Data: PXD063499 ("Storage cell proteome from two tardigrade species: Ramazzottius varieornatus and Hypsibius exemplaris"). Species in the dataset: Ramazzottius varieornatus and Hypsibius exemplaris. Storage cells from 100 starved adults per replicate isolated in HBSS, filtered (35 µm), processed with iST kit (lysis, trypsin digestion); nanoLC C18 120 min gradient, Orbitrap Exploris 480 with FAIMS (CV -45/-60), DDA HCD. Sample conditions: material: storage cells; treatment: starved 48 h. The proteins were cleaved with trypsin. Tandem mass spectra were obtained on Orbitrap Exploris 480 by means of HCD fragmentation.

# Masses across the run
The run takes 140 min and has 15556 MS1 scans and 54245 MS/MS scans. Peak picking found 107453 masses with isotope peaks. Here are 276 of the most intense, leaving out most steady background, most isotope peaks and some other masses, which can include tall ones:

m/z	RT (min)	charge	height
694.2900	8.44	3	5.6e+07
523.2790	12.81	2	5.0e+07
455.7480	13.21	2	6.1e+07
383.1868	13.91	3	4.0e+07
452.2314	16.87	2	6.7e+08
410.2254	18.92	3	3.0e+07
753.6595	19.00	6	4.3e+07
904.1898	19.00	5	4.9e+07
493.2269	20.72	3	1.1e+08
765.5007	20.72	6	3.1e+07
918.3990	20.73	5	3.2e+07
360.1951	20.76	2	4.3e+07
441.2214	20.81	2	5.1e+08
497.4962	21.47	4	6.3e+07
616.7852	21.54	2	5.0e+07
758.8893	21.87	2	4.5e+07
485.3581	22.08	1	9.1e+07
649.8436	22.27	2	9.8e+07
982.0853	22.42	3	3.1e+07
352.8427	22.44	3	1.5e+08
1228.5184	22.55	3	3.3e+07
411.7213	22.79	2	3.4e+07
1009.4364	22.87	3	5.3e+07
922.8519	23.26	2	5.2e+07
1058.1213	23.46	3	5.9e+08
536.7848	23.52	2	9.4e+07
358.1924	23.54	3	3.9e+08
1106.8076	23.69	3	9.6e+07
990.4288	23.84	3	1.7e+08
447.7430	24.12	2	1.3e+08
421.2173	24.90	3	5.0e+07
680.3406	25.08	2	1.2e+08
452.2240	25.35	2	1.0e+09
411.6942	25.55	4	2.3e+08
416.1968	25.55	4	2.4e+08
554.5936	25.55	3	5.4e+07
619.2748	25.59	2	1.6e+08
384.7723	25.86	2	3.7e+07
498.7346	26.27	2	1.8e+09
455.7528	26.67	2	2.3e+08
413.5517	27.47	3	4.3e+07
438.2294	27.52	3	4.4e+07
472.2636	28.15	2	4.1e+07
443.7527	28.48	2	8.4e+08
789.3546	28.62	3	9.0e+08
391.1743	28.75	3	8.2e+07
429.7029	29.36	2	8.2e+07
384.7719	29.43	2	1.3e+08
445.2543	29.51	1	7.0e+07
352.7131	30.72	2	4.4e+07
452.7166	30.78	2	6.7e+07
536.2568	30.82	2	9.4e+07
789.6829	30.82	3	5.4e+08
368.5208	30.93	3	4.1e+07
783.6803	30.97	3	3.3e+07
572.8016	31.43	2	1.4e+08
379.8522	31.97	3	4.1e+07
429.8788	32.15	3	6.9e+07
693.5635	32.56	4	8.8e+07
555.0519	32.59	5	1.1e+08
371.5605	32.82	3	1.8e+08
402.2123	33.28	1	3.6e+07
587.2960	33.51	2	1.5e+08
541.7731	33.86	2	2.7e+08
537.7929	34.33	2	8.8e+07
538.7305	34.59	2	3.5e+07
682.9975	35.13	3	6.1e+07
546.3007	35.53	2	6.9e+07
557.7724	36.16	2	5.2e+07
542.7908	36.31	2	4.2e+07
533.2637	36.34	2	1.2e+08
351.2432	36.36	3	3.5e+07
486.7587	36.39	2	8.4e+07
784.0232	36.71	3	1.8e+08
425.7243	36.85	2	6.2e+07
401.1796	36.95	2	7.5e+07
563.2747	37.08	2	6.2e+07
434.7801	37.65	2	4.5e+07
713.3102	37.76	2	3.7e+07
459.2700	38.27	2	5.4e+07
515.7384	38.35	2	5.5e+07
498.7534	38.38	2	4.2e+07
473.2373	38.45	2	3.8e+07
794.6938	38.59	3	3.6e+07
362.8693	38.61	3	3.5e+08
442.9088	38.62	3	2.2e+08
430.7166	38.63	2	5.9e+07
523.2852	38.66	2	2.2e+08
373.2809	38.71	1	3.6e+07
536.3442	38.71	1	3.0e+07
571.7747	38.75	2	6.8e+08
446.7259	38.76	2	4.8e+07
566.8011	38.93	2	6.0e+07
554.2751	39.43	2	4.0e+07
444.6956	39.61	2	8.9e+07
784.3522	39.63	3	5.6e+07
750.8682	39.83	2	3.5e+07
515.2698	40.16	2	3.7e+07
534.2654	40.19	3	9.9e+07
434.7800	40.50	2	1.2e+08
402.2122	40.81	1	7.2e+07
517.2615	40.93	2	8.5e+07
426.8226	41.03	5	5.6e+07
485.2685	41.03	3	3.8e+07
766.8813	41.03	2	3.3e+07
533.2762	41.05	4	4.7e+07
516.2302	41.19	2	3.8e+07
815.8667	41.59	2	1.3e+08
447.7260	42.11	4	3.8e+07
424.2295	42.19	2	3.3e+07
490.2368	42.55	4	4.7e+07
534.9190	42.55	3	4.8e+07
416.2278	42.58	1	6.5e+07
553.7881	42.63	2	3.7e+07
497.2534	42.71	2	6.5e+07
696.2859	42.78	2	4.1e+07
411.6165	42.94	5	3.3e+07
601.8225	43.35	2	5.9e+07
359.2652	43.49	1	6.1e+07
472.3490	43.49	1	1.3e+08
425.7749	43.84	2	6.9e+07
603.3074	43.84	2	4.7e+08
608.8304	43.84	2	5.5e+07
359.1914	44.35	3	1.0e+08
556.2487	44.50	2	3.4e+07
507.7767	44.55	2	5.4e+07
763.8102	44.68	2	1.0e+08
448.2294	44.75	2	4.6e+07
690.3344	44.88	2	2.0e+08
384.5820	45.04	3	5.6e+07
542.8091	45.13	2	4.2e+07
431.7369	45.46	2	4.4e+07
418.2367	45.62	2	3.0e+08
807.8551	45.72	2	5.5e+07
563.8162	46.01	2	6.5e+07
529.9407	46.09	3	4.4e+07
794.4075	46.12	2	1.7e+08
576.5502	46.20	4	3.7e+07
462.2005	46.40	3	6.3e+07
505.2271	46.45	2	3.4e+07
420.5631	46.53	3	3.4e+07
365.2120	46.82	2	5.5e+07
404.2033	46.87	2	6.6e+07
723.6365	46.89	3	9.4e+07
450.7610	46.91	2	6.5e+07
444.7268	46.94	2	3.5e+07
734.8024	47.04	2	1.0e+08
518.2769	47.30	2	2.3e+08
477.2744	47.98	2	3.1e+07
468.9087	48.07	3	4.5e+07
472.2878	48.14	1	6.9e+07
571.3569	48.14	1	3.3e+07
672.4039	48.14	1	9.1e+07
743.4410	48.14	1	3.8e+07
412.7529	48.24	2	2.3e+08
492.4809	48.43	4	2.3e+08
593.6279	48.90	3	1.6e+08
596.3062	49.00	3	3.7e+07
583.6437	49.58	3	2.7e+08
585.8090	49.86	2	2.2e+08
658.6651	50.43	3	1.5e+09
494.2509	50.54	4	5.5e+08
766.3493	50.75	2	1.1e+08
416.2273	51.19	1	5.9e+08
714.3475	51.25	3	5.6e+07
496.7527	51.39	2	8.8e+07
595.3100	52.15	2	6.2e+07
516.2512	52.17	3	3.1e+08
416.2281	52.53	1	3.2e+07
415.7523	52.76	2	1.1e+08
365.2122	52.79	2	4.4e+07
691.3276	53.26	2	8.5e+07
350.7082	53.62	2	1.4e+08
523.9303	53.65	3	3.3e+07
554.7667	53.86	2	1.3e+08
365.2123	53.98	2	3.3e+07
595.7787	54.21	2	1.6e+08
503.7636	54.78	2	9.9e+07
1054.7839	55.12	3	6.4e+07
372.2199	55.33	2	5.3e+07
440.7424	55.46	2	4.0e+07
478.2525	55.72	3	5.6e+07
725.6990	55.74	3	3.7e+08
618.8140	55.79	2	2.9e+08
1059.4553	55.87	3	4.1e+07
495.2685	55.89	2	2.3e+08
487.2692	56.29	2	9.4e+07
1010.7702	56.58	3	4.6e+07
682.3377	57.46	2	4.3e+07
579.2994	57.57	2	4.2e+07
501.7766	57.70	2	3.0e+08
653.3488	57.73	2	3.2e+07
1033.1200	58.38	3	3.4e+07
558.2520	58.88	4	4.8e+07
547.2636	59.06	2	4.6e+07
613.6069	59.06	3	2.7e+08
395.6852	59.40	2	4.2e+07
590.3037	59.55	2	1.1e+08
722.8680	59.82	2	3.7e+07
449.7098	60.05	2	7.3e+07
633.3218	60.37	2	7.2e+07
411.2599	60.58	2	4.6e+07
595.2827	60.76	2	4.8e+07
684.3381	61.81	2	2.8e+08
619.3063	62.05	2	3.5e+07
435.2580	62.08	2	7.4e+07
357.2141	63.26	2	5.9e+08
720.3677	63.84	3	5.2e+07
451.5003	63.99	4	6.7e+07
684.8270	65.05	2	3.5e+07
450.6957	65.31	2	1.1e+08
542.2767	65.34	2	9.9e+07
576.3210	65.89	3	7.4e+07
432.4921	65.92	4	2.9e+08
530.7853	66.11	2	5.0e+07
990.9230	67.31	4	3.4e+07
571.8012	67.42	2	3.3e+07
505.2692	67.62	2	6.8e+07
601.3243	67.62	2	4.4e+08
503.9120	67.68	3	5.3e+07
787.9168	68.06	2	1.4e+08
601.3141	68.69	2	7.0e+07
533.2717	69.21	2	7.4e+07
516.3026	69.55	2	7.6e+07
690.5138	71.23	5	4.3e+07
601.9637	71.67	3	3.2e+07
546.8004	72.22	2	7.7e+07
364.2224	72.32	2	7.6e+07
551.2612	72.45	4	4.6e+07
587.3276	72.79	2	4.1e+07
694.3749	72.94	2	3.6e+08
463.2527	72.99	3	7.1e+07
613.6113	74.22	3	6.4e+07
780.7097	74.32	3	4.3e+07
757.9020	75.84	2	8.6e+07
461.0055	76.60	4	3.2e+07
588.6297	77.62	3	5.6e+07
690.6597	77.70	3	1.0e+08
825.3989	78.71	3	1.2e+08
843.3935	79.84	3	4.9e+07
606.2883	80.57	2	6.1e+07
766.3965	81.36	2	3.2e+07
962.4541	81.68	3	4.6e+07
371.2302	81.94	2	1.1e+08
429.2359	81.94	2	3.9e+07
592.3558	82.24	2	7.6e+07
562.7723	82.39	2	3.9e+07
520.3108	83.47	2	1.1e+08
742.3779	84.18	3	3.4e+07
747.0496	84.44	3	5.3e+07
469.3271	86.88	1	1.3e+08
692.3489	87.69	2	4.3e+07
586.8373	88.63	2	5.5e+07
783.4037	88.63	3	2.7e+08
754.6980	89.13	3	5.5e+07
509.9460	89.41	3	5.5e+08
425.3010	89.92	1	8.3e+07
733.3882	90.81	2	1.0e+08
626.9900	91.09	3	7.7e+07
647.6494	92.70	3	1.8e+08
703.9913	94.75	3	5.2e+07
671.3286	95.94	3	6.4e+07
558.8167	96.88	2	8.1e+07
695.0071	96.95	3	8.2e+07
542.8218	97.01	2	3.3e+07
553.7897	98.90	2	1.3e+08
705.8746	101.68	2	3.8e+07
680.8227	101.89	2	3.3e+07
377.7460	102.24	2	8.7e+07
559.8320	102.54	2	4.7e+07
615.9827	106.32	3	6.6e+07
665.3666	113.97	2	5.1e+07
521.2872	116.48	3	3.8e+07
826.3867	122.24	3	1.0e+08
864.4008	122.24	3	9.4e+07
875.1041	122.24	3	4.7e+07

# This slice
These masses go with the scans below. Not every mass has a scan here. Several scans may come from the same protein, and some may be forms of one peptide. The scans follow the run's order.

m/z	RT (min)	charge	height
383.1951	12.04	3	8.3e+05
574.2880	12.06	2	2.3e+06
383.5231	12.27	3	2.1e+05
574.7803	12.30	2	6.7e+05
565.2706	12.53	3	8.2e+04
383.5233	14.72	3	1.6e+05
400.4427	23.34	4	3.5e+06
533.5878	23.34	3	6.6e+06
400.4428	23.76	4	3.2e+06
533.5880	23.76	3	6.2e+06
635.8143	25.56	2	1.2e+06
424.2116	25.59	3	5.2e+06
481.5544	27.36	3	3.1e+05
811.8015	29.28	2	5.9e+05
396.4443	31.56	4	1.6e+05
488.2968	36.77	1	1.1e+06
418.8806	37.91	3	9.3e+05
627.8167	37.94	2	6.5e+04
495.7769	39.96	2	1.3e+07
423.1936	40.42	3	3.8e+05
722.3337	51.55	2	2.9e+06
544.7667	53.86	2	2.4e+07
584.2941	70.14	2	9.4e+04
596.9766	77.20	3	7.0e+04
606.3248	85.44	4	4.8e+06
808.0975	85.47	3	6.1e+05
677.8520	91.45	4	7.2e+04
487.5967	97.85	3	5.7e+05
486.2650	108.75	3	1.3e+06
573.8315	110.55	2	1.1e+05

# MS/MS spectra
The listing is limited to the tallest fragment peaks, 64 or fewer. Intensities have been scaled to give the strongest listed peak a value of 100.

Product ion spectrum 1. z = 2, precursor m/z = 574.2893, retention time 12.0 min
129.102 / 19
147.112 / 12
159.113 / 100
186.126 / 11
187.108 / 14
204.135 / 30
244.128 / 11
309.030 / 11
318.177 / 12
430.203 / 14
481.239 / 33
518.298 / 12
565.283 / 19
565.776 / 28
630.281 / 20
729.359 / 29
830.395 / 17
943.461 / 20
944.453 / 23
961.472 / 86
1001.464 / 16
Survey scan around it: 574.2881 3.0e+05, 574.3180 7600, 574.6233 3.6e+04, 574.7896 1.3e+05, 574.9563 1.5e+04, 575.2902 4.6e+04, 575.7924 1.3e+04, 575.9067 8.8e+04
Fragment ions: 204.135 = y2+; 729.359 = b7+; 565.776 = p-NH3++; 944.453 = b9+; 630.281 = b6+; 129.102 = y1-H2O+; 565.283 = p-H2O++; 830.395 = b8+; 1001.464 = b10+; 430.203 = b4+; 187.108 = y2-NH3+; 318.177 = y3+; 147.112 = y1+; 518.298 = y5+
Top hit: RSADAEVTNGK, very strong, 98%
Source protein: Uncharacterized protein (RvY_00611, A0A1D1UDD1)

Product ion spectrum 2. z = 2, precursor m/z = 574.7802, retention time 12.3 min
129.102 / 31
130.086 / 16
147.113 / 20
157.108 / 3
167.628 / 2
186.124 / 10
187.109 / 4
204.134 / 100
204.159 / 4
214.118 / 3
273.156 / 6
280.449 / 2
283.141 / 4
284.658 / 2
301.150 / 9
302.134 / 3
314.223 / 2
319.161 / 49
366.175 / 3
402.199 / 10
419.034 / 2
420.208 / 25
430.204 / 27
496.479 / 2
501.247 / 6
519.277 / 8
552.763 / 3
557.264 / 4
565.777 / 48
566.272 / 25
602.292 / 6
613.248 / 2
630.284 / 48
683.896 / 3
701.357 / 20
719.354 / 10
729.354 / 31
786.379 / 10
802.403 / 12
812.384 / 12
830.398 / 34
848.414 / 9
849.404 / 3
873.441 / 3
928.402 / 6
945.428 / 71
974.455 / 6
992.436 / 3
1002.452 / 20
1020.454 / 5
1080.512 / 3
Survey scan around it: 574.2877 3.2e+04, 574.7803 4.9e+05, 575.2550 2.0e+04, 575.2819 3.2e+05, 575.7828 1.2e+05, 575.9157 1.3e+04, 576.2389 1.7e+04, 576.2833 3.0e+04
Compared with scan 1, this peptide measures about 0.98 Da heavier. The peaks in common include that scan's b4+, b6+, b7+, b8+, y1+ and y2+. Shifted by that mass: that scan's b9+ to 945.428, b10+ to 1002.452, y3+ to 319.161, y5+ to 519.277.
Fragment ions: 204.134 = y2+; 945.428 = b9+; 319.161 = y3+; 630.284 = b6+; 565.777 = p-H2O++; 830.398 = b8+; 729.354 = b7+; 129.102 = y1-H2O+; 430.204 = b4+; 566.272 = p-NH3++; 420.208 = y4+; 147.113 = y1+; 1002.452 = b10+; 701.357 = a7+; 130.086 = y1-NH3+; 802.403 = a8+; 812.384 = b8-H2O+; 402.199 = y4-H2O+; 719.354 = y7+; 186.124 = y2-H2O+; 301.150 = y3-H2O+; 519.277 = y5+; 928.402 = b9-NH3+; 974.455 = a10+; 602.292 = a6+; 187.109 = y2-NH3+; 302.134 = y3-NH3+
Top hit: RSADAEVTN(deam)GK, very strong, 99%
Source protein: Uncharacterized protein (RvY_00611, A0A1D1UDD1)

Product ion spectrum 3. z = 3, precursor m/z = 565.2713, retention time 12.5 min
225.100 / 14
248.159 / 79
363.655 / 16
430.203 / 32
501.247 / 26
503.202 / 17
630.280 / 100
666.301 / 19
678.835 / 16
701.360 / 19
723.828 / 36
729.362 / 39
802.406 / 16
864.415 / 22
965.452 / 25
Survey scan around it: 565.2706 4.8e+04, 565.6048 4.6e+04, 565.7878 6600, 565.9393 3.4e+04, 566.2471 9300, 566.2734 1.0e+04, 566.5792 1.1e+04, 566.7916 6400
Against scan 1, this peptide measures about 546.23 Da heavier. Recurring here: scan 1's b4+, b6+ and b7+. Moved by the same mass: scan 1's y3+ to 864.415 (y8+ here).
Fragment ions: 630.280 = b6+; 248.159 = y2+; 729.362 = b7+; 723.828 = b14++; 430.203 = b4+; 501.247 = b5+; 965.452 = y9+; 864.415 = y8+; 666.301 = b13++; 701.360 = a7+
Top hit: RSADAEVTNGKDSDTK, strong, 90%
Source protein: Uncharacterized protein (RvY_00611, A0A1D1UDD1)

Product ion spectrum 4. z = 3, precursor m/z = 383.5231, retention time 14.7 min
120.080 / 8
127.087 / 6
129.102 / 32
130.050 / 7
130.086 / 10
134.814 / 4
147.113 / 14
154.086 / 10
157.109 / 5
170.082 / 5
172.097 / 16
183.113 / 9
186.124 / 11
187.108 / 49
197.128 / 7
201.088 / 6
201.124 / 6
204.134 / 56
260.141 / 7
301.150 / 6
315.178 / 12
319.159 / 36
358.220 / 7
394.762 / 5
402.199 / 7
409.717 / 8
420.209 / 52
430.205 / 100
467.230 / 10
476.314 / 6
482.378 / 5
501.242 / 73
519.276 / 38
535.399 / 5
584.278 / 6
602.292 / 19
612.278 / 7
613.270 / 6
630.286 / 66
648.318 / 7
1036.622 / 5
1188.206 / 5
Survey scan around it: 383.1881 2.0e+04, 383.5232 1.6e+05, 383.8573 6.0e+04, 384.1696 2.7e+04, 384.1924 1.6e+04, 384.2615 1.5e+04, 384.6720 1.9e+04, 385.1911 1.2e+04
The same neutral mass as scan 2, at another charge, but 2 min later. Shared peaks include scan 2's b4+, b6+, y1+, y2+, y3+, y4+ and y5+.
Fragment ions: 430.205 = b4+; 501.242 = b5+; 630.286 = b6+; 204.134 = y2+; 420.209 = y4+; 187.108 = y2-NH3+; 519.276 = y5+; 319.159 = y3+; 129.102 = y1-H2O+; 602.292 = a6+; 147.113 = y1+; 315.178 = b3+; 186.124 = y2-H2O+; 130.086 = y1-NH3+; 183.113 = VT-H2O internal; 648.318 = y6+; 260.141 = y5++; 402.199 = y4-H2O+; 612.278 = b6-H2O+; 301.150 = y3-H2O+; 201.088 = AE internal; 201.124 = VT internal
Top hit: RSADAEVTN(deam)GK, very strong, 99%
Source protein: Uncharacterized protein (RvY_00611, A0A1D1UDD1)

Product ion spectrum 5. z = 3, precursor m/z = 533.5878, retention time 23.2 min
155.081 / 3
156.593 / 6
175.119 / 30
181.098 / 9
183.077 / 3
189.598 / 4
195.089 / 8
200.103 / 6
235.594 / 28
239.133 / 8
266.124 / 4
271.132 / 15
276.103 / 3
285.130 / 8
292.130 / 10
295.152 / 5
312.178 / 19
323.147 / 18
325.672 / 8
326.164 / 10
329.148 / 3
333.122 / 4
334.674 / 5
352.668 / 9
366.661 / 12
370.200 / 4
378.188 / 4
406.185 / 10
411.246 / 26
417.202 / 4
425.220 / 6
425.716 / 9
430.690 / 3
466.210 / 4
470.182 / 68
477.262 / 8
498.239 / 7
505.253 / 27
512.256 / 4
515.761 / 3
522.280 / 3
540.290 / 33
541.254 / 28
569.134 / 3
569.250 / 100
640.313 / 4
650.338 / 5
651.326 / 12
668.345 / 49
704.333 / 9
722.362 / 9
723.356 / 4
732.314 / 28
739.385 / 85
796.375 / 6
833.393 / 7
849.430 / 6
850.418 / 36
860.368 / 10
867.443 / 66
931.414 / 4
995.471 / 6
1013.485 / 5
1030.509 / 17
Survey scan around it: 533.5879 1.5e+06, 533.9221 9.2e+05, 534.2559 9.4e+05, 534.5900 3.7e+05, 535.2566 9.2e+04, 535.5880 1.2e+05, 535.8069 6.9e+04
Fragment ions: 569.250 = b6+; 739.385 = y6+; 470.182 = b5+; 867.443 = y7+; 668.345 = y5+; 850.418 = y7-NH3+; 540.290 = y4+; 175.119 = y1+; 541.254 = a6+; 235.594 = b5++; 732.314 = b7+; 505.253 = b6-CH4SO+; 411.246 = y3+; 312.178 = y2+; 323.147 = b4+; 1030.509 = y8+; 651.326 = y5-NH3+; 366.661 = b7++; 326.164 = y5-NH3++; 406.185 = b5-CH4SO+; 292.130 = YQ internal; 860.368 = b8+; 425.716 = y7-NH3++; 722.362 = y6-NH3+; 195.089 = b2+; 285.130 = b6++; 325.672 = y5-H2O++; 200.103 = QA internal; 849.430 = y7-H2O+; 156.593 = y2++; 425.220 = y7-H2O++; 796.375 = b8-CH4SO+; 995.471 = b10-CH4SO+; 295.152 = y2-NH3+; 650.338 = y5-H2O+; 1013.485 = y8-NH3+; 334.674 = y5++; 370.200 = y6++; 466.210 = b9++; 931.414 = b9+; 512.256 = p-CH4SO+++; 266.124 = b3+; 333.122 = GAGM(ox) internal; 522.280 = y4-H2O+; 276.103 = AGM(ox) internal; 515.761 = y8++; 329.148 = AQE internal; 430.690 = b8++
Top hit: HGAGM(ox)VYQAQEVHR, very strong, 99%
Source protein: Trans-1,2-dihydrobenzene-1,2-diol dehydrogenase (RvY_10670-1, A0A1D1VDI1)

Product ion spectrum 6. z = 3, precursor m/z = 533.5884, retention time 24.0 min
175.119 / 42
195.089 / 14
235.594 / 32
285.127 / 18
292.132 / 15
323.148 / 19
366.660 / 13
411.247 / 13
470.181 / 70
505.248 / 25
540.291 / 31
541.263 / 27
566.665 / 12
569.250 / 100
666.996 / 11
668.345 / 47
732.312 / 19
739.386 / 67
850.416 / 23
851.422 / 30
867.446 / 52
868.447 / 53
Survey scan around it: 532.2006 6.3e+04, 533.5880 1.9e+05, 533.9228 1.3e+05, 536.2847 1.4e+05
Same precursor as scan 5. Shared peaks include that scan's b7+, b7++, y1+, y3+, y4+, y5+, y6+ and y7+.
Fragment ions: 569.250 = b6+; 470.181 = b5+; 739.386 = y6+; 868.447 = y7+ 13C; 867.446 = y7+; 668.345 = y5+; 175.119 = y1+; 235.594 = b5++; 540.291 = y4+; 505.248 = b6-CH4SO+; 850.416 = y7-NH3+; 323.148 = b4+; 732.312 = b7+; 285.127 = b6++; 195.089 = b2+; 366.660 = b7++; 411.247 = y3+
Top hit: HGAGM(ox)VYQAQEVHR, very strong, 99%
Source protein: Trans-1,2-dihydrobenzene-1,2-diol dehydrogenase (RvY_10670-1, A0A1D1VDI1)

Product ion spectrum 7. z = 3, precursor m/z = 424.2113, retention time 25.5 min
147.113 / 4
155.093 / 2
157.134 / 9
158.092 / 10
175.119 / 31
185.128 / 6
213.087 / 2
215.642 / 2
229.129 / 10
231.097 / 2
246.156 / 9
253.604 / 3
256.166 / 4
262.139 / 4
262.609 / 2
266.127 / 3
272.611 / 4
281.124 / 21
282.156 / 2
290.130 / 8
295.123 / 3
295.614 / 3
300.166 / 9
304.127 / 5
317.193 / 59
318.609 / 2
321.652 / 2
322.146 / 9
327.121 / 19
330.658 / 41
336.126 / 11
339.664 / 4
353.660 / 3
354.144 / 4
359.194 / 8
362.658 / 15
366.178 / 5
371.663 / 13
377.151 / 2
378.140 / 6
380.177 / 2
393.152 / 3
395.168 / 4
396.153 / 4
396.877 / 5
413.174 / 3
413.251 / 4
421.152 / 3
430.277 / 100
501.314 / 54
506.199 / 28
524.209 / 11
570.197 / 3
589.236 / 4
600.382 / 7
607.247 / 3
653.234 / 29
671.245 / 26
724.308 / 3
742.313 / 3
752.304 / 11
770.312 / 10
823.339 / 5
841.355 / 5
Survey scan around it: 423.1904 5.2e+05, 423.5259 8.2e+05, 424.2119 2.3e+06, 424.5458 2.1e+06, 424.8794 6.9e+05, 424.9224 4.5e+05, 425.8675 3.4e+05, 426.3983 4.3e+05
Fragment ions: 430.277 = y4+; 317.193 = y3+; 501.314 = y5+; 175.119 = y1+; 653.234 = b5-H2O+; 506.199 = b4-H2O+; 671.245 = b5+; 327.121 = b5-H2O++; 524.209 = b4+; 336.126 = b5++; 752.304 = b6-H2O+; 229.129 = y2-NH3+; 158.092 = y1-NH3+; 770.312 = b6+; 157.134 = AI-CO internal; 246.156 = y2+; 300.166 = y3-NH3+; 600.382 = y6+; 185.128 = AI internal; 378.140 = b3-H2O+; 841.355 = b7+; 823.339 = b7-H2O+; 396.153 = b3+; 395.168 = EHQ internal; 413.251 = y4-NH3+; 256.166 = AIA internal; 253.604 = b4-H2O++; 607.247 = b5-CH4SO+; 262.609 = b4++; 215.642 = y4++; 231.097 = a2+; 377.151 = b6-NH3++
Top hit: EEHQM(ox)VAIAAR, very strong, 99%
Source protein: Trans-1,2-dihydrobenzene-1,2-diol dehydrogenase (RvY_10670-1, A0A1D1VDI1)

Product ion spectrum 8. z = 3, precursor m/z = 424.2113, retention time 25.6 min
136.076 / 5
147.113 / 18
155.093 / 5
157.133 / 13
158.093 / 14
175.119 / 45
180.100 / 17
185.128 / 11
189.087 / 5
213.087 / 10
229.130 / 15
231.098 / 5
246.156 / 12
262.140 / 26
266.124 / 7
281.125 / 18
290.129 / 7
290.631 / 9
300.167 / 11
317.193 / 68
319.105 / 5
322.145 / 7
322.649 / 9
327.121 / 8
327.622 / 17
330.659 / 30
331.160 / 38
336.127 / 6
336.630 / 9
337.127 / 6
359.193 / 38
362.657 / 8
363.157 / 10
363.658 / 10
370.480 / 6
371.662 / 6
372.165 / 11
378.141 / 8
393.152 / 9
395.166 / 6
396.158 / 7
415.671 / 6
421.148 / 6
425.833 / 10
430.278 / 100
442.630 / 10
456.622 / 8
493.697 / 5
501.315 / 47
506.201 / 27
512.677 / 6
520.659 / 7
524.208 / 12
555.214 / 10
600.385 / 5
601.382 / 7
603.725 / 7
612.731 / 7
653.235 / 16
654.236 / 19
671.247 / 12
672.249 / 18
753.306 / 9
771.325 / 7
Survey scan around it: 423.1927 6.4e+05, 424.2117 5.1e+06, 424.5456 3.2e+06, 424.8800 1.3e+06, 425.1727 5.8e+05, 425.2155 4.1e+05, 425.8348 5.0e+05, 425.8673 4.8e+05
Same precursor as scan 7 and at about the same time. Shared peaks include that scan's b5+, b5++, y1+, y2+, y3+, y4+, y5+ and y6+.
Fragment ions: 430.278 = y4+; 317.193 = y3+; 501.315 = y5+; 175.119 = y1+; 506.201 = b4-H2O+; 653.235 = b5-H2O+; 229.130 = y2-NH3+; 158.093 = y1-NH3+; 157.133 = AI-CO internal; 246.156 = y2+; 671.247 = b5+; 524.208 = b4+; 185.128 = AI internal; 300.167 = y3-NH3+; 327.121 = b5-H2O++; 378.141 = b3-H2O+; 266.124 = HQ internal; 395.166 = EHQ internal; 336.127 = b5++; 231.098 = a2+; 600.385 = y6+
Top hit: EEHQM(ox)VAIAAR, very strong, 99%
Source protein: Trans-1,2-dihydrobenzene-1,2-diol dehydrogenase (RvY_10670-1, A0A1D1VDI1)

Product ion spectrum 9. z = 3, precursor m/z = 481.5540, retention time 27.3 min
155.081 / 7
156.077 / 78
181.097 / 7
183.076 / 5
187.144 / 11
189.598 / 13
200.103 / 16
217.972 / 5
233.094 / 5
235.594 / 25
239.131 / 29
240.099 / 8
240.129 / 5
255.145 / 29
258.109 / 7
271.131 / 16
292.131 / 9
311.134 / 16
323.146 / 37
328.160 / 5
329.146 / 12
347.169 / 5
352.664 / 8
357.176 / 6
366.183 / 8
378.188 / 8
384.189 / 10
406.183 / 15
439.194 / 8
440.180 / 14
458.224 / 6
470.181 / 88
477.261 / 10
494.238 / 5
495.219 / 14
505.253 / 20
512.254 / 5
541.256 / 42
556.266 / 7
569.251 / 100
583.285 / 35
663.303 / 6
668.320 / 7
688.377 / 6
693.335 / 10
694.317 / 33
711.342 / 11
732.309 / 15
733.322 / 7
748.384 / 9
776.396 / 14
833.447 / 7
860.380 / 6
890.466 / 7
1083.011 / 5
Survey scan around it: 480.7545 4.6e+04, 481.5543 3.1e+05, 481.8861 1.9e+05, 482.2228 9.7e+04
Relative to scan 5, the neutral mass is about 156.10 Da lighter. Recurring here: that scan's b4+, b5+, b5++, b6+, b7+ and b8+. Moved by the same mass: scan 5's y2+ to 156.077 (y1+ here), y3+ to 255.145 (y2+ here), y4+ to 384.189 (y3+ here), y6+ to 583.285 (y5+ here), y7+ to 711.342 (y6+ here).
Fragment ions: 569.251 = b6+; 470.181 = b5+; 156.077 = y1+; 541.256 = a6+; 323.146 = b4+; 583.285 = y5+; 694.317 = y6-NH3+; 255.145 = y2+; 235.594 = b5++; 505.253 = b6-CH4SO+; 311.134 = AQE-H2O internal; 200.103 = QA internal; 406.183 = b5-CH4SO+; 732.309 = b7+; 495.219 = y4-NH3+; 329.146 = AQE internal; 711.342 = y6+; 693.335 = y6-H2O+; 384.189 = y3+; 292.131 = YQ internal; 240.099 = QE-H2O internal; 258.109 = QE internal; 668.320 = b7-CH4SO+; 357.176 = QEV internal; 860.380 = b8+; 328.160 = QAQ internal; 347.169 = y6-H2O++; 494.238 = y4-H2O+
Top hit: HGAGM(ox)VYQAQEVH, very strong, 98%
Source protein: Trans-1,2-dihydrobenzene-1,2-diol dehydrogenase (RvY_10670-1, A0A1D1VDI1)

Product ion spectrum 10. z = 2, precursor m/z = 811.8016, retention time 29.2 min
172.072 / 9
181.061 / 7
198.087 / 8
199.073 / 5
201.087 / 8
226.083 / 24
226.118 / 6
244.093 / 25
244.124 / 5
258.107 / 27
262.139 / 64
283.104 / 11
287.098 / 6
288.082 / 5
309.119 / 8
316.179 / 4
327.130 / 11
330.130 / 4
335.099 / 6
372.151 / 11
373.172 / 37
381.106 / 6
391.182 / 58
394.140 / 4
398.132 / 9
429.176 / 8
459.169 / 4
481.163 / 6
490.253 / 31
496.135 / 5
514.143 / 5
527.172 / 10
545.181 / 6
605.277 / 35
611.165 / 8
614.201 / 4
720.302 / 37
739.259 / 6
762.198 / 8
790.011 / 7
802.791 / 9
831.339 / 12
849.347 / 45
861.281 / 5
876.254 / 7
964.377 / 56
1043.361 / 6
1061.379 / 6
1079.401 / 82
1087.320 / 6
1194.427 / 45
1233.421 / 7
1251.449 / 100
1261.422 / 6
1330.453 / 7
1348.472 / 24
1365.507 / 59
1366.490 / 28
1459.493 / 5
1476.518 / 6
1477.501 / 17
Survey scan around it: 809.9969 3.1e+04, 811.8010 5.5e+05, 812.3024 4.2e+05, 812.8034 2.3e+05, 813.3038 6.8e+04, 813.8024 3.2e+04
Fragment ions: 1251.449 = y11+; 1079.401 = y9+; 262.139 = y2+; 391.182 = y3+; 964.377 = y8+; 849.347 = y7+; 1194.427 = y10+; 720.302 = y6+; 373.172 = y3-H2O+; 605.277 = y5+; 490.253 = y4+; 258.107 = b3+; 244.093 = EN internal; 1348.472 = y12-NH3+; 226.083 = EN-H2O internal; 1477.501 = y13-NH3+; 831.339 = y7-H2O+; 372.151 = b4+; 527.172 = b6-NH3+; 172.072 = NG internal; 802.791 = p-H2O++; 429.176 = b5+; 201.087 = AE internal; 739.259 = y13-NH3++; 1476.518 = y13-H2O+; 287.098 = NGD internal; 288.082 = GDD internal; 459.169 = EDDV internal; 330.130 = DDV internal
Top hit: GAENGDDDEDDVEDK, very strong, 99%
Source protein: Uncharacterized protein (RvY_00611, A0A1D1UDD1)

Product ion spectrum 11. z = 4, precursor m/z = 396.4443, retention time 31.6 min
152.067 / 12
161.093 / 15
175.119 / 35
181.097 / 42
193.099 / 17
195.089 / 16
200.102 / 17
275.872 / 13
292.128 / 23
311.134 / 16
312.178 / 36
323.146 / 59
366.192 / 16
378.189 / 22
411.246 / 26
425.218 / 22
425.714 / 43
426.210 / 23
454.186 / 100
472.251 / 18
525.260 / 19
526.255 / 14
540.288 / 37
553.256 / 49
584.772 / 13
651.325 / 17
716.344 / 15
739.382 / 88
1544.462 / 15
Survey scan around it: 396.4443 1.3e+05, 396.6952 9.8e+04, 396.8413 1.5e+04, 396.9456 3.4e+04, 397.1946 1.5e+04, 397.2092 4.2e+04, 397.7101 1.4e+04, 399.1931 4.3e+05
Against scan 5, the neutral mass is about 15.99 Da lighter. Recurring here: scan 5's b2+, b4+, y1+, y2+, y3+, y4+ and y6+. Moved by the same mass: scan 5's b5+ to 454.186, b6+ to 553.256.
Fragment ions: 454.186 = b5+; 739.382 = y6+; 323.146 = b4+; 553.256 = b6+; 425.714 = y7-NH3++; 540.288 = y4+; 312.178 = y2+; 175.119 = y1+; 411.246 = y3+; 292.128 = YQ internal; 425.218 = y7-H2O++; 525.260 = a6+; 651.325 = y5-NH3+; 200.102 = QA internal; 195.089 = b2+
Top hit: HGAGMVYQAQEVHR, very strong, 99%
Source protein: Trans-1,2-dihydrobenzene-1,2-diol dehydrogenase (RvY_10670-1, A0A1D1VDI1)

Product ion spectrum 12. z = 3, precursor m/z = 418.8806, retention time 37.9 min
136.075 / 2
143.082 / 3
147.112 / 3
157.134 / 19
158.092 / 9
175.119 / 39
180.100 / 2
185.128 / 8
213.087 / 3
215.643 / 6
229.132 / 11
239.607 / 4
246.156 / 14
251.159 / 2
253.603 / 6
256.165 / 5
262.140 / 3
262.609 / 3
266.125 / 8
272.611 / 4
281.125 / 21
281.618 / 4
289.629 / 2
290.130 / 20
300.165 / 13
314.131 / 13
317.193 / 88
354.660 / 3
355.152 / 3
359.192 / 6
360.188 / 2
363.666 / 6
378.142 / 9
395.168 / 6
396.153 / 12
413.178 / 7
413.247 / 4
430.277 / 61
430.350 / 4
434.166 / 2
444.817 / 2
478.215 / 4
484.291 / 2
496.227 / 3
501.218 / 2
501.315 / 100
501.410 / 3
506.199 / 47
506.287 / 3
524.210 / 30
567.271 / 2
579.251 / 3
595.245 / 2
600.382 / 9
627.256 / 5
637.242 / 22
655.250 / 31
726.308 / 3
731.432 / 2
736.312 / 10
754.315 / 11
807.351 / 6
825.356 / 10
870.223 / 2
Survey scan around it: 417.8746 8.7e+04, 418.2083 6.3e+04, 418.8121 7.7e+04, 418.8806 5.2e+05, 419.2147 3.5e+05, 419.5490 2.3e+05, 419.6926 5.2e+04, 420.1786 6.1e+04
Relative to scan 7, this peptide measures about 15.99 Da lighter. Shared peaks include scan 7's b4++, y1+, y2+, y3+, y4+, y4++, y5+ and y6+. Shifted by that mass: scan 7's b5+ to 655.250, b6+ to 754.315, b7+ to 825.356.
Fragment ions: 501.315 = y5+; 317.193 = y3+; 430.277 = y4+; 506.199 = b4-H2O+; 175.119 = y1+; 655.250 = b5+; 524.210 = b4+; 637.242 = b5-H2O+; 157.134 = AI-CO internal; 246.156 = y2+; 300.165 = y3-NH3+; 396.153 = b3+; 754.315 = b6+; 229.132 = y2-NH3+; 825.356 = b7+; 736.312 = b6-H2O+; 600.382 = y6+; 158.092 = y1-NH3+; 378.142 = b3-H2O+; 185.128 = AI internal; 266.125 = HQ internal; 413.178 = b7++; 395.168 = EHQ internal; 253.603 = b4-H2O++; 215.643 = y4++; 807.351 = b7-H2O+; 256.165 = AIA internal; 627.256 = a5+; 413.247 = y4-NH3+; 262.609 = b4++; 143.082 = AA internal; 251.159 = y5++; 484.291 = y5-NH3+
Top hit: EEHQMVAIAAR, very strong, 99%
Source protein: Trans-1,2-dihydrobenzene-1,2-diol dehydrogenase (RvY_10670-1, A0A1D1VDI1)

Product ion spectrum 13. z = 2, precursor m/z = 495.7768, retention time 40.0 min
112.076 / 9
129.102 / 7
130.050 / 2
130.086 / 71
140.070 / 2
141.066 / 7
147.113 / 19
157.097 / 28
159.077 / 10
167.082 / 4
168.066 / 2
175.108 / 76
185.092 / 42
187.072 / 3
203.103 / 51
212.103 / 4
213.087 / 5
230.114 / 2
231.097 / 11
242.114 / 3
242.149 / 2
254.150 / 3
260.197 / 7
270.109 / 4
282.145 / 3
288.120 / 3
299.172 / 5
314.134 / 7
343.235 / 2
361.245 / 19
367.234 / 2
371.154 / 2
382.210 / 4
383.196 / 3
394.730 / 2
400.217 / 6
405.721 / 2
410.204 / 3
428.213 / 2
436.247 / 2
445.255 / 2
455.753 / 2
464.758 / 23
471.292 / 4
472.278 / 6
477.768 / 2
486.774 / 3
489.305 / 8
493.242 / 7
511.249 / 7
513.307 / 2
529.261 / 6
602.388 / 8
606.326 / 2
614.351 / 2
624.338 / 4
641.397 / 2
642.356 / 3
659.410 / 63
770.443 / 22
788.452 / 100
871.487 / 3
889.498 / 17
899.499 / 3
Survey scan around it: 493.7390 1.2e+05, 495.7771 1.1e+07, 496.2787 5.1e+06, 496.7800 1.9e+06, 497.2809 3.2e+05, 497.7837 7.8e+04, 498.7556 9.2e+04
Fragment ions: 788.452 = y7+; 175.108 = a2+; 130.086 = y1-NH3+; 659.410 = y6+; 203.103 = b2+; 185.092 = b2-H2O+; 770.443 = y7-H2O+; 361.245 = y3+; 147.113 = y1+; 889.498 = y8+; 231.097 = TE internal; 159.077 = EG-CO internal; 489.305 = y4+; 602.388 = y5+; 314.134 = b3-H2O+; 260.197 = y2+; 129.102 = y1-H2O+; 472.278 = y4-NH3+; 400.217 = GLQT internal; 299.172 = GLQ internal; 213.087 = TE-H2O internal; 471.292 = y4-H2O+; 212.103 = QT-H2O internal; 270.109 = TEG-H2O internal; 187.072 = EG internal; 871.487 = y8-H2O+; 288.120 = TEG internal; 486.774 = p-H2O++; 445.255 = y8++; 436.247 = y8-H2O++; 428.213 = EGLQ internal; 343.235 = y3-H2O+; 230.114 = QT internal; 641.397 = y6-H2O+; 371.154 = b4-H2O+; 242.149 = LQ internal; 394.730 = y7++
Top hit: TTEGLQTLK, very strong, 99%
Source protein: Trans-1,2-dihydrobenzene-1,2-diol dehydrogenase (RvY_10670-1, A0A1D1VDI1)

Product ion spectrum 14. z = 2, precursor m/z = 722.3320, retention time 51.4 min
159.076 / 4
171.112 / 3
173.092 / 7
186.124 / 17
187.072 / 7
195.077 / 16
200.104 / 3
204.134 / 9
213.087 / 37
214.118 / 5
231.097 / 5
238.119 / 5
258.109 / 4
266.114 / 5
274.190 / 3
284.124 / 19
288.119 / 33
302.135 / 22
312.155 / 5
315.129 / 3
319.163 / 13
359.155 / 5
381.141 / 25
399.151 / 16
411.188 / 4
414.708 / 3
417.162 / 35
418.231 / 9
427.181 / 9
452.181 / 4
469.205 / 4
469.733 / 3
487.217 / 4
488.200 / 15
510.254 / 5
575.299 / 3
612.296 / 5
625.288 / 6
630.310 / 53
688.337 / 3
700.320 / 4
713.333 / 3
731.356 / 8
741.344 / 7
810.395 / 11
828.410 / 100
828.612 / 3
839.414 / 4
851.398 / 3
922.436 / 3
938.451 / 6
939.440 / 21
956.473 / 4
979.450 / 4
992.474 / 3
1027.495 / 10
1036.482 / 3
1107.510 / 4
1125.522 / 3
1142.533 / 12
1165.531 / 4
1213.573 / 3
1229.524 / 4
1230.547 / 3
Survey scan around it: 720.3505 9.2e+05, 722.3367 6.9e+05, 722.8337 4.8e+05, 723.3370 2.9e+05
Fragment ions: 828.410 = y8+; 630.310 = y6+; 213.087 = b2-H2O+; 417.162 = b4+; 288.119 = TAD internal; 302.135 = b3+; 939.440 = y9-NH3+; 284.124 = b3-H2O+; 186.124 = y2-H2O+; 399.151 = b4-H2O+; 488.200 = b5+; 319.163 = y3+; 1142.533 = y11+; 810.395 = y8-H2O+; 1027.495 = y10+; 418.231 = y4+; 427.181 = PDVD internal; 204.134 = y2+; 731.356 = y7+; 173.092 = TA internal; 187.072 = AD internal; 938.451 = y9-H2O+; 625.288 = PTPDVD internal; 231.097 = b2+; 612.296 = y6-H2O+; 312.155 = PDV internal; 510.254 = PTPDV internal; 359.155 = TADA internal; 159.076 = AD-CO internal; 258.109 = ADA internal; 1107.510 = b11-H2O+; 411.188 = PTPD internal; 956.473 = y9+; 713.333 = p-H2O++; 200.104 = AQ internal; 315.129 = DAQ internal; 414.708 = y8++; 469.733 = y9-H2O++; 1125.522 = b11+; 1213.573 = y12+
Top hit: (ac)-STADAQPTPDVDGK, very strong, 99%
Source protein: Uncharacterized protein (RvY_00611, A0A1D1UDD1)

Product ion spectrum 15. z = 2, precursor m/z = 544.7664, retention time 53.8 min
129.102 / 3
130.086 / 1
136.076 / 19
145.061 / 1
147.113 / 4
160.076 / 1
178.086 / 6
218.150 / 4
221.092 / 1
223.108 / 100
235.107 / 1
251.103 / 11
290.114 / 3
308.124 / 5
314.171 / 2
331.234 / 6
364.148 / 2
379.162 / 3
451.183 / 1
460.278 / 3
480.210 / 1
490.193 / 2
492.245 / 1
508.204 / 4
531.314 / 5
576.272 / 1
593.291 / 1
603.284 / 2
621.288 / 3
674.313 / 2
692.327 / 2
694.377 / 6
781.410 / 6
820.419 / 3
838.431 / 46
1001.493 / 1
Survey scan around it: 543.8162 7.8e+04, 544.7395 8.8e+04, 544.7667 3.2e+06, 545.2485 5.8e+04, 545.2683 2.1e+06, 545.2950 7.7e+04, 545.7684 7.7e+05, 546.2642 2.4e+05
Fragment ions: 223.108 = a2+; 838.431 = y8+; 136.076 = Imm-Y; 251.103 = b2+; 694.377 = y6+; 781.410 = y7+; 331.234 = y3+; 308.124 = b3+; 531.314 = y5+; 218.150 = y2+; 147.113 = y1+; 460.278 = y4+; 820.419 = y8-H2O+; 290.114 = b3-H2O+; 129.102 = y1-H2O+; 379.162 = GSYA internal; 364.148 = YAE internal; 314.171 = AEL internal; 130.086 = y1-NH3+; 145.061 = GS internal; 221.092 = YG internal; 492.245 = y9-H2O++; 451.183 = SYAE internal; 235.107 = YA internal; 1001.493 = y9+
Top hit: SYGSYAELAK, very strong, 99%
Source protein: Trans-1,2-dihydrobenzene-1,2-diol dehydrogenase (RvY_10670-1, A0A1D1VDI1)

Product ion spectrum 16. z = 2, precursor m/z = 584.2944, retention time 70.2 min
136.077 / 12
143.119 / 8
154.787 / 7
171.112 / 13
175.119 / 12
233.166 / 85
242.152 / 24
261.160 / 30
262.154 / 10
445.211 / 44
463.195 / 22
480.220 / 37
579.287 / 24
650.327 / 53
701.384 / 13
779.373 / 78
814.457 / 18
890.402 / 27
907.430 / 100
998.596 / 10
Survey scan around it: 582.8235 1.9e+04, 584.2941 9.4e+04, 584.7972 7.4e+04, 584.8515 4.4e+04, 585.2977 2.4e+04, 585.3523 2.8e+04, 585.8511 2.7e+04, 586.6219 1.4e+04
Fragment ions: 907.430 = y7+; 233.166 = a2+; 779.373 = y6+; 650.327 = y5+; 445.211 = y7-H2O++; 480.220 = y3+; 261.160 = b2+; 890.402 = y7-NH3+; 242.152 = LQ internal; 579.287 = y4+; 463.195 = y3-NH3+; 171.112 = AV internal; 175.119 = y1+; 262.154 = y2+; 143.119 = AV-CO internal
Top hit: FLQEAVW(diox)SR, strong, 90%
Source protein: Trans-1,2-dihydrobenzene-1,2-diol dehydrogenase (RvY_10670-1, A0A1D1VDI1)

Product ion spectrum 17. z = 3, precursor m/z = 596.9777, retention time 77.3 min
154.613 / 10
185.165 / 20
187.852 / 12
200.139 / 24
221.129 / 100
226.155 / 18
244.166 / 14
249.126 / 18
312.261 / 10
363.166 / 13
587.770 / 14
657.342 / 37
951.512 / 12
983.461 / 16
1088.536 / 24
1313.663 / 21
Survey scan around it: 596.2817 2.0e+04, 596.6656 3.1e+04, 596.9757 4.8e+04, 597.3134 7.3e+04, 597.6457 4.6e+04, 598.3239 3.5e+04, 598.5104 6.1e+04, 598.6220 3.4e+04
Fragment ions: 221.129 = a2+; 657.342 = y12++; 1088.536 = y10+; 200.139 = y2-H2O+; 1313.663 = y12+; 249.126 = b2+; 226.155 = PK internal; 363.166 = b3+; 951.512 = b8+
Top hit: TFNIPKSYGSYAELAK, strong, 90%
Source protein: Trans-1,2-dihydrobenzene-1,2-diol dehydrogenase (RvY_10670-1, A0A1D1VDI1)

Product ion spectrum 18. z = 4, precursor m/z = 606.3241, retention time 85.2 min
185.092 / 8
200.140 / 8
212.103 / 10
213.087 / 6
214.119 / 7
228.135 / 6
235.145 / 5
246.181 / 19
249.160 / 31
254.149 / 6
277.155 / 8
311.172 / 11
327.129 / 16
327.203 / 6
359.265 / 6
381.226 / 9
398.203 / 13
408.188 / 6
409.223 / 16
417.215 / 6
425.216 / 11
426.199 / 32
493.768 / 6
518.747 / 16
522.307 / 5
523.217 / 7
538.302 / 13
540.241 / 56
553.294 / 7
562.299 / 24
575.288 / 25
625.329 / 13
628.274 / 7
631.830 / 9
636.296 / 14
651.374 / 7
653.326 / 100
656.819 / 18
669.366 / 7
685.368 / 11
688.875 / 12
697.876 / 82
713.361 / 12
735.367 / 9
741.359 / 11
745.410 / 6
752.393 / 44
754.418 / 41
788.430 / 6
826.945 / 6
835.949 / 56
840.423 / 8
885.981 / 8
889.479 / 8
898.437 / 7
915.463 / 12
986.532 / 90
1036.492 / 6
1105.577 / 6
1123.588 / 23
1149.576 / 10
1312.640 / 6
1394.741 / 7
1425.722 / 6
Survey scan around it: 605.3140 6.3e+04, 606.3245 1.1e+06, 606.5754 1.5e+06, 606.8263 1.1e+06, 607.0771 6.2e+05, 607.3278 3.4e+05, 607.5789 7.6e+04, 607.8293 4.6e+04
Fragment ions: 653.326 = b6+; 986.532 = y8+; 697.876 = y12++; 835.949 = y14++; 540.241 = b5+; 752.393 = b7+; 754.418 = y13++; 426.199 = b4+; 249.160 = YI-CO internal; 562.299 = y9++; 1123.588 = y9+; 246.181 = y2+; 409.223 = GTIH internal; 327.129 = b3+; 636.296 = b6-NH3+; 538.302 = PNVNI internal; 398.203 = a4+; 625.329 = a6+; 915.463 = b8+; 688.875 = y12-H2O++; 311.172 = PNV internal; 741.359 = PTHYEI internal; 425.216 = PNVN internal; 212.103 = PN internal; 735.367 = b7-NH3+; 200.140 = NI-CO internal; 889.479 = y7+; 185.092 = a2+; 277.155 = YI internal; 651.374 = y5+; 669.366 = y11++; 523.217 = b5-NH3+; 553.294 = y9-H2O++; 628.274 = PTHYE internal; 1394.741 = y12+; 214.119 = NV internal; 898.437 = b8-NH3+; 359.265 = y3+; 788.430 = y6+; 493.768 = y8++; 1105.577 = y9-H2O+; 408.188 = b4-H2O+; 826.945 = y14-H2O++; 745.410 = y13-H2O++; 213.087 = b2+; 228.135 = NI internal; 327.203 = VNI internal
Top hit: DPNVNIVYIGTIHPTHYEIVK, very strong, 99%
Source protein: Trans-1,2-dihydrobenzene-1,2-diol dehydrogenase (RvY_10670-1, A0A1D1VDI1)

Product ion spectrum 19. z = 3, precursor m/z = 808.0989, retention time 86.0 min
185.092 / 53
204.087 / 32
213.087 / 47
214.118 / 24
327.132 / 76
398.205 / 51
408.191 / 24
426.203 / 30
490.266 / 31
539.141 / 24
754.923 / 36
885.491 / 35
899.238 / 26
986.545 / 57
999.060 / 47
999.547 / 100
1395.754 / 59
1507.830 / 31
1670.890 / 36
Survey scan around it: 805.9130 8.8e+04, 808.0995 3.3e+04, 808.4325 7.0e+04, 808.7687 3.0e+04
The same neutral mass as scan 18, at another charge. The peaks in common include that scan's b2+, b3+, b4+ and y8+.
Fragment ions: 327.132 = b3+; 986.545 = y8+; 185.092 = a2+; 398.205 = a4+; 999.060 = y17++; 213.087 = b2+; 1670.890 = y14+; 885.491 = y15++; 490.266 = NIVY internal; 1507.830 = y13+; 426.203 = b4+; 408.191 = b4-H2O+
Top hit: DPNVNIVYIGTIHPTHYEIVK, strong, 90%
Source protein: Trans-1,2-dihydrobenzene-1,2-diol dehydrogenase (RvY_10670-1, A0A1D1VDI1)

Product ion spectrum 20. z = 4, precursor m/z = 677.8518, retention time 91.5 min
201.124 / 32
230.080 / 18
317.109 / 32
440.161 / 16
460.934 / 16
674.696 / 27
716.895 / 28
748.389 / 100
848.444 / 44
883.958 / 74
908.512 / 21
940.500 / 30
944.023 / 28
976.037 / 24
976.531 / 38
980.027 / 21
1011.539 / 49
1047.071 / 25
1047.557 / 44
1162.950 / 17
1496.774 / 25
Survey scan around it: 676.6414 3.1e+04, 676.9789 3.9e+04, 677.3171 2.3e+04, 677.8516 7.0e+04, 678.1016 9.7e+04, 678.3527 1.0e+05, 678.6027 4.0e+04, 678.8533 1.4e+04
Fragment ions: 748.389 = y13++; 883.958 = y16++; 1011.539 = y19++; 848.444 = y15++; 976.531 = y18++ 13C; 201.124 = b2+; 317.109 = SND internal; 940.500 = y17++; 944.023 = y18-CH4SO++; 674.696 = y19+++; 1047.071 = y20++; 976.037 = y18++
Top hit: ISNDWAAALASLPKEEHQM(ox)VAIAAR, strong, 90%
Source protein: Trans-1,2-dihydrobenzene-1,2-diol dehydrogenase (RvY_10670-1, A0A1D1VDI1)

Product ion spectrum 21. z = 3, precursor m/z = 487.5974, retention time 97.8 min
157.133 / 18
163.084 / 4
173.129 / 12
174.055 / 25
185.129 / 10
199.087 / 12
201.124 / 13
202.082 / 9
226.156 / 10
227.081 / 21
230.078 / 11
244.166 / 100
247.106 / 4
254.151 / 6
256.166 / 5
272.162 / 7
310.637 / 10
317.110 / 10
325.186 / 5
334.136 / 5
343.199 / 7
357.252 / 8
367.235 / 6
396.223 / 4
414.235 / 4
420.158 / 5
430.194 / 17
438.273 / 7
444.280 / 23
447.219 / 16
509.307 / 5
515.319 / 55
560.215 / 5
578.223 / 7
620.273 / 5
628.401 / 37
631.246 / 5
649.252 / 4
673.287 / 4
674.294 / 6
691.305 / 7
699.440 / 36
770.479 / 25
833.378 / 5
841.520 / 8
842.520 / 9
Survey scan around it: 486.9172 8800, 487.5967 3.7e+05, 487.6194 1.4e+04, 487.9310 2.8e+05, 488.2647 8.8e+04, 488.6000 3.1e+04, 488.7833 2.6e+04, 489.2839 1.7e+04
Fragment ions: 244.166 = y2+; 515.319 = y5+; 628.401 = y6+; 699.440 = y7+; 770.479 = y8+; 444.280 = y4+; 157.133 = AL-CO internal; 430.194 = b4+; 201.124 = b2+; 173.129 = a2+; 230.078 = ND internal; 317.110 = SND internal; 226.156 = y2-H2O+; 185.129 = AL internal; 202.082 = SN internal; 841.520 = y9+; 357.252 = y3+; 691.305 = b6+; 343.199 = ALAS internal; 272.162 = LAS internal; 254.151 = LAS-H2O internal; 620.273 = b5+; 256.166 = AAL internal; 833.378 = b8+
Top hit: ISNDW(kyn)AAALASLPK, strong, 90%
Source protein: Trans-1,2-dihydrobenzene-1,2-diol dehydrogenase (RvY_10670-1, A0A1D1VDI1)

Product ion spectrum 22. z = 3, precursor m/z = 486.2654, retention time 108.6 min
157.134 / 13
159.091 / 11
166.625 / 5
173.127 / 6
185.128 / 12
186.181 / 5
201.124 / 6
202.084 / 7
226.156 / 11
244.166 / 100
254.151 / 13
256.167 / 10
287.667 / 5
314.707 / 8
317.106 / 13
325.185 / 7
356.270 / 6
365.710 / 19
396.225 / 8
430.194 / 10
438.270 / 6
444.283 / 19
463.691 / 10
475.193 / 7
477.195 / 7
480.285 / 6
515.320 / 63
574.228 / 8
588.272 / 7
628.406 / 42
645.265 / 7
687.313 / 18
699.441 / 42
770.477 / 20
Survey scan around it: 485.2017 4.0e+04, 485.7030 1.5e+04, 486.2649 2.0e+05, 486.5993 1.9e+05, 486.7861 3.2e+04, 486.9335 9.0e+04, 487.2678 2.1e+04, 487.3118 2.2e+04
Relative to scan 21, this peptide measures about 4.00 Da lighter. The peaks in common include that scan's b2+, b4+, y2+, y4+, y5+, y6+, y7+ and y8+. Shifted by that mass: that scan's b6+ to 687.313.
Fragment ions: 244.166 = y2+; 515.320 = y5+; 699.441 = y7+; 628.406 = y6+; 770.477 = y8+; 444.283 = y4+; 687.313 = b6+; 157.134 = AL-CO internal; 185.128 = AL internal; 159.091 = Imm-W; 226.156 = y2-H2O+; 430.194 = b4+; 256.167 = AAL internal; 314.707 = y6++; 202.084 = SN internal; 201.124 = b2+; 173.127 = a2+
Top hit: ISNDWAAALASLPK, very strong, 99%
Source protein: Trans-1,2-dihydrobenzene-1,2-diol dehydrogenase (RvY_10670-1, A0A1D1VDI1)

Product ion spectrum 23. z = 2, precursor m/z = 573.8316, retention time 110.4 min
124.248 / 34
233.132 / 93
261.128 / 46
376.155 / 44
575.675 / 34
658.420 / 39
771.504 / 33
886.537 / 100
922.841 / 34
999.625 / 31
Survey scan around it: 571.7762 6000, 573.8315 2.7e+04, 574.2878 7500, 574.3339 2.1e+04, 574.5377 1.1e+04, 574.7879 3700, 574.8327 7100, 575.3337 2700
Fragment ions: 886.537 = y8+; 233.132 = a2+; 261.128 = b2+; 376.155 = b3+; 658.420 = y6+; 771.504 = y7+; 999.625 = y9+
Top hit: M(ox)LDLLTVLGR, strong, 90%
Source protein: AP-1 complex subunit gamma (RvY_13033-1, A0A1D1VNF8)

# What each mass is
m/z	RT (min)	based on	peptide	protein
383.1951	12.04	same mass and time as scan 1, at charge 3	RSADAEVTNGK	Uncharacterized protein (A0A1D1UDD1)
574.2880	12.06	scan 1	RSADAEVTNGK	Uncharacterized protein (A0A1D1UDD1)
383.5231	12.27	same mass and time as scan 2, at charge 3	RSADAEVTN(deam)GK	Uncharacterized protein (A0A1D1UDD1)
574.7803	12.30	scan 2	RSADAEVTN(deam)GK	Uncharacterized protein (A0A1D1UDD1)
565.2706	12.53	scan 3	RSADAEVTNGKDSDTK	Uncharacterized protein (A0A1D1UDD1)
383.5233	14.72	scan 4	RSADAEVTN(deam)GK	Uncharacterized protein (A0A1D1UDD1)
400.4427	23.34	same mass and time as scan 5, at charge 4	HGAGM(ox)VYQAQEVHR	Trans-1,2-dihydrobenzene-1,2-diol dehydrogenase (A0A1D1VDI1)
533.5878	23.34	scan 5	HGAGM(ox)VYQAQEVHR	Trans-1,2-dihydrobenzene-1,2-diol dehydrogenase (A0A1D1VDI1)
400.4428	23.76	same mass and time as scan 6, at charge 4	HGAGM(ox)VYQAQEVHR	Trans-1,2-dihydrobenzene-1,2-diol dehydrogenase (A0A1D1VDI1)
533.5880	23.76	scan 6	HGAGM(ox)VYQAQEVHR	Trans-1,2-dihydrobenzene-1,2-diol dehydrogenase (A0A1D1VDI1)
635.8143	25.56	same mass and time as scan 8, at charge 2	EEHQM(ox)VAIAAR	Trans-1,2-dihydrobenzene-1,2-diol dehydrogenase (A0A1D1VDI1)
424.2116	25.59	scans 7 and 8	EEHQM(ox)VAIAAR	Trans-1,2-dihydrobenzene-1,2-diol dehydrogenase (A0A1D1VDI1)
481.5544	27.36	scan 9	HGAGM(ox)VYQAQEVH	Trans-1,2-dihydrobenzene-1,2-diol dehydrogenase (A0A1D1VDI1)
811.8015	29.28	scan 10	GAENGDDDEDDVEDK	Uncharacterized protein (A0A1D1UDD1)
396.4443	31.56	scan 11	HGAGMVYQAQEVHR	Trans-1,2-dihydrobenzene-1,2-diol dehydrogenase (A0A1D1VDI1)
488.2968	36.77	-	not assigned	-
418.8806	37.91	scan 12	EEHQMVAIAAR	Trans-1,2-dihydrobenzene-1,2-diol dehydrogenase (A0A1D1VDI1)
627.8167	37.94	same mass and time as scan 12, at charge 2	EEHQMVAIAAR	Trans-1,2-dihydrobenzene-1,2-diol dehydrogenase (A0A1D1VDI1)
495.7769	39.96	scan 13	TTEGLQTLK	Trans-1,2-dihydrobenzene-1,2-diol dehydrogenase (A0A1D1VDI1)
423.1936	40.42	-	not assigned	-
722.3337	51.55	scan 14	(ac)-STADAQPTPDVDGK	Uncharacterized protein (A0A1D1UDD1)
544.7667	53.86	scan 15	SYGSYAELAK	Trans-1,2-dihydrobenzene-1,2-diol dehydrogenase (A0A1D1VDI1)
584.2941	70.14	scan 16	FLQEAVW(diox)SR	Trans-1,2-dihydrobenzene-1,2-diol dehydrogenase (A0A1D1VDI1)
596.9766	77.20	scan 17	TFNIPKSYGSYAELAK	Trans-1,2-dihydrobenzene-1,2-diol dehydrogenase (A0A1D1VDI1)
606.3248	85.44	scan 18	DPNVNIVYIGTIHPTHYEIVK	Trans-1,2-dihydrobenzene-1,2-diol dehydrogenase (A0A1D1VDI1)
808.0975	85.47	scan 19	DPNVNIVYIGTIHPTHYEIVK	Trans-1,2-dihydrobenzene-1,2-diol dehydrogenase (A0A1D1VDI1)
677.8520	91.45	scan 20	ISNDWAAALASLPKEEHQM(ox)VAIAAR	Trans-1,2-dihydrobenzene-1,2-diol dehydrogenase (A0A1D1VDI1)
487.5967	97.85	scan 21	ISNDW(kyn)AAALASLPK	Trans-1,2-dihydrobenzene-1,2-diol dehydrogenase (A0A1D1VDI1)
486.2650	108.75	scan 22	ISNDWAAALASLPK	Trans-1,2-dihydrobenzene-1,2-diol dehydrogenase (A0A1D1VDI1)
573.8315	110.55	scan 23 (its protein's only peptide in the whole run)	M(ox)LDLLTVLGR	AP-1 complex subunit gamma (A0A1D1VNF8) (rests on one peptide)

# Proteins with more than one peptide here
- Scans 1, 2, 3, 4, 10 and 14: 4 peptides of Uncharacterized protein (RvY_00611, A0A1D1UDD1). These scans cover residues 2-15, 28-43 and 50-64 of its 109 residues.
- Scans 5, 6, 7, 8, 9, 11, 12, 13, 15, 16, 17, 18, 19, 20, 21 and 22: 10 peptides of Trans-1,2-dihydrobenzene-1,2-diol dehydrogenase (RvY_10670-1, A0A1D1VDI1). These scans cover residues 55-79, 90-126, 161-169, 306-314 and 331-344 of its 395 residues.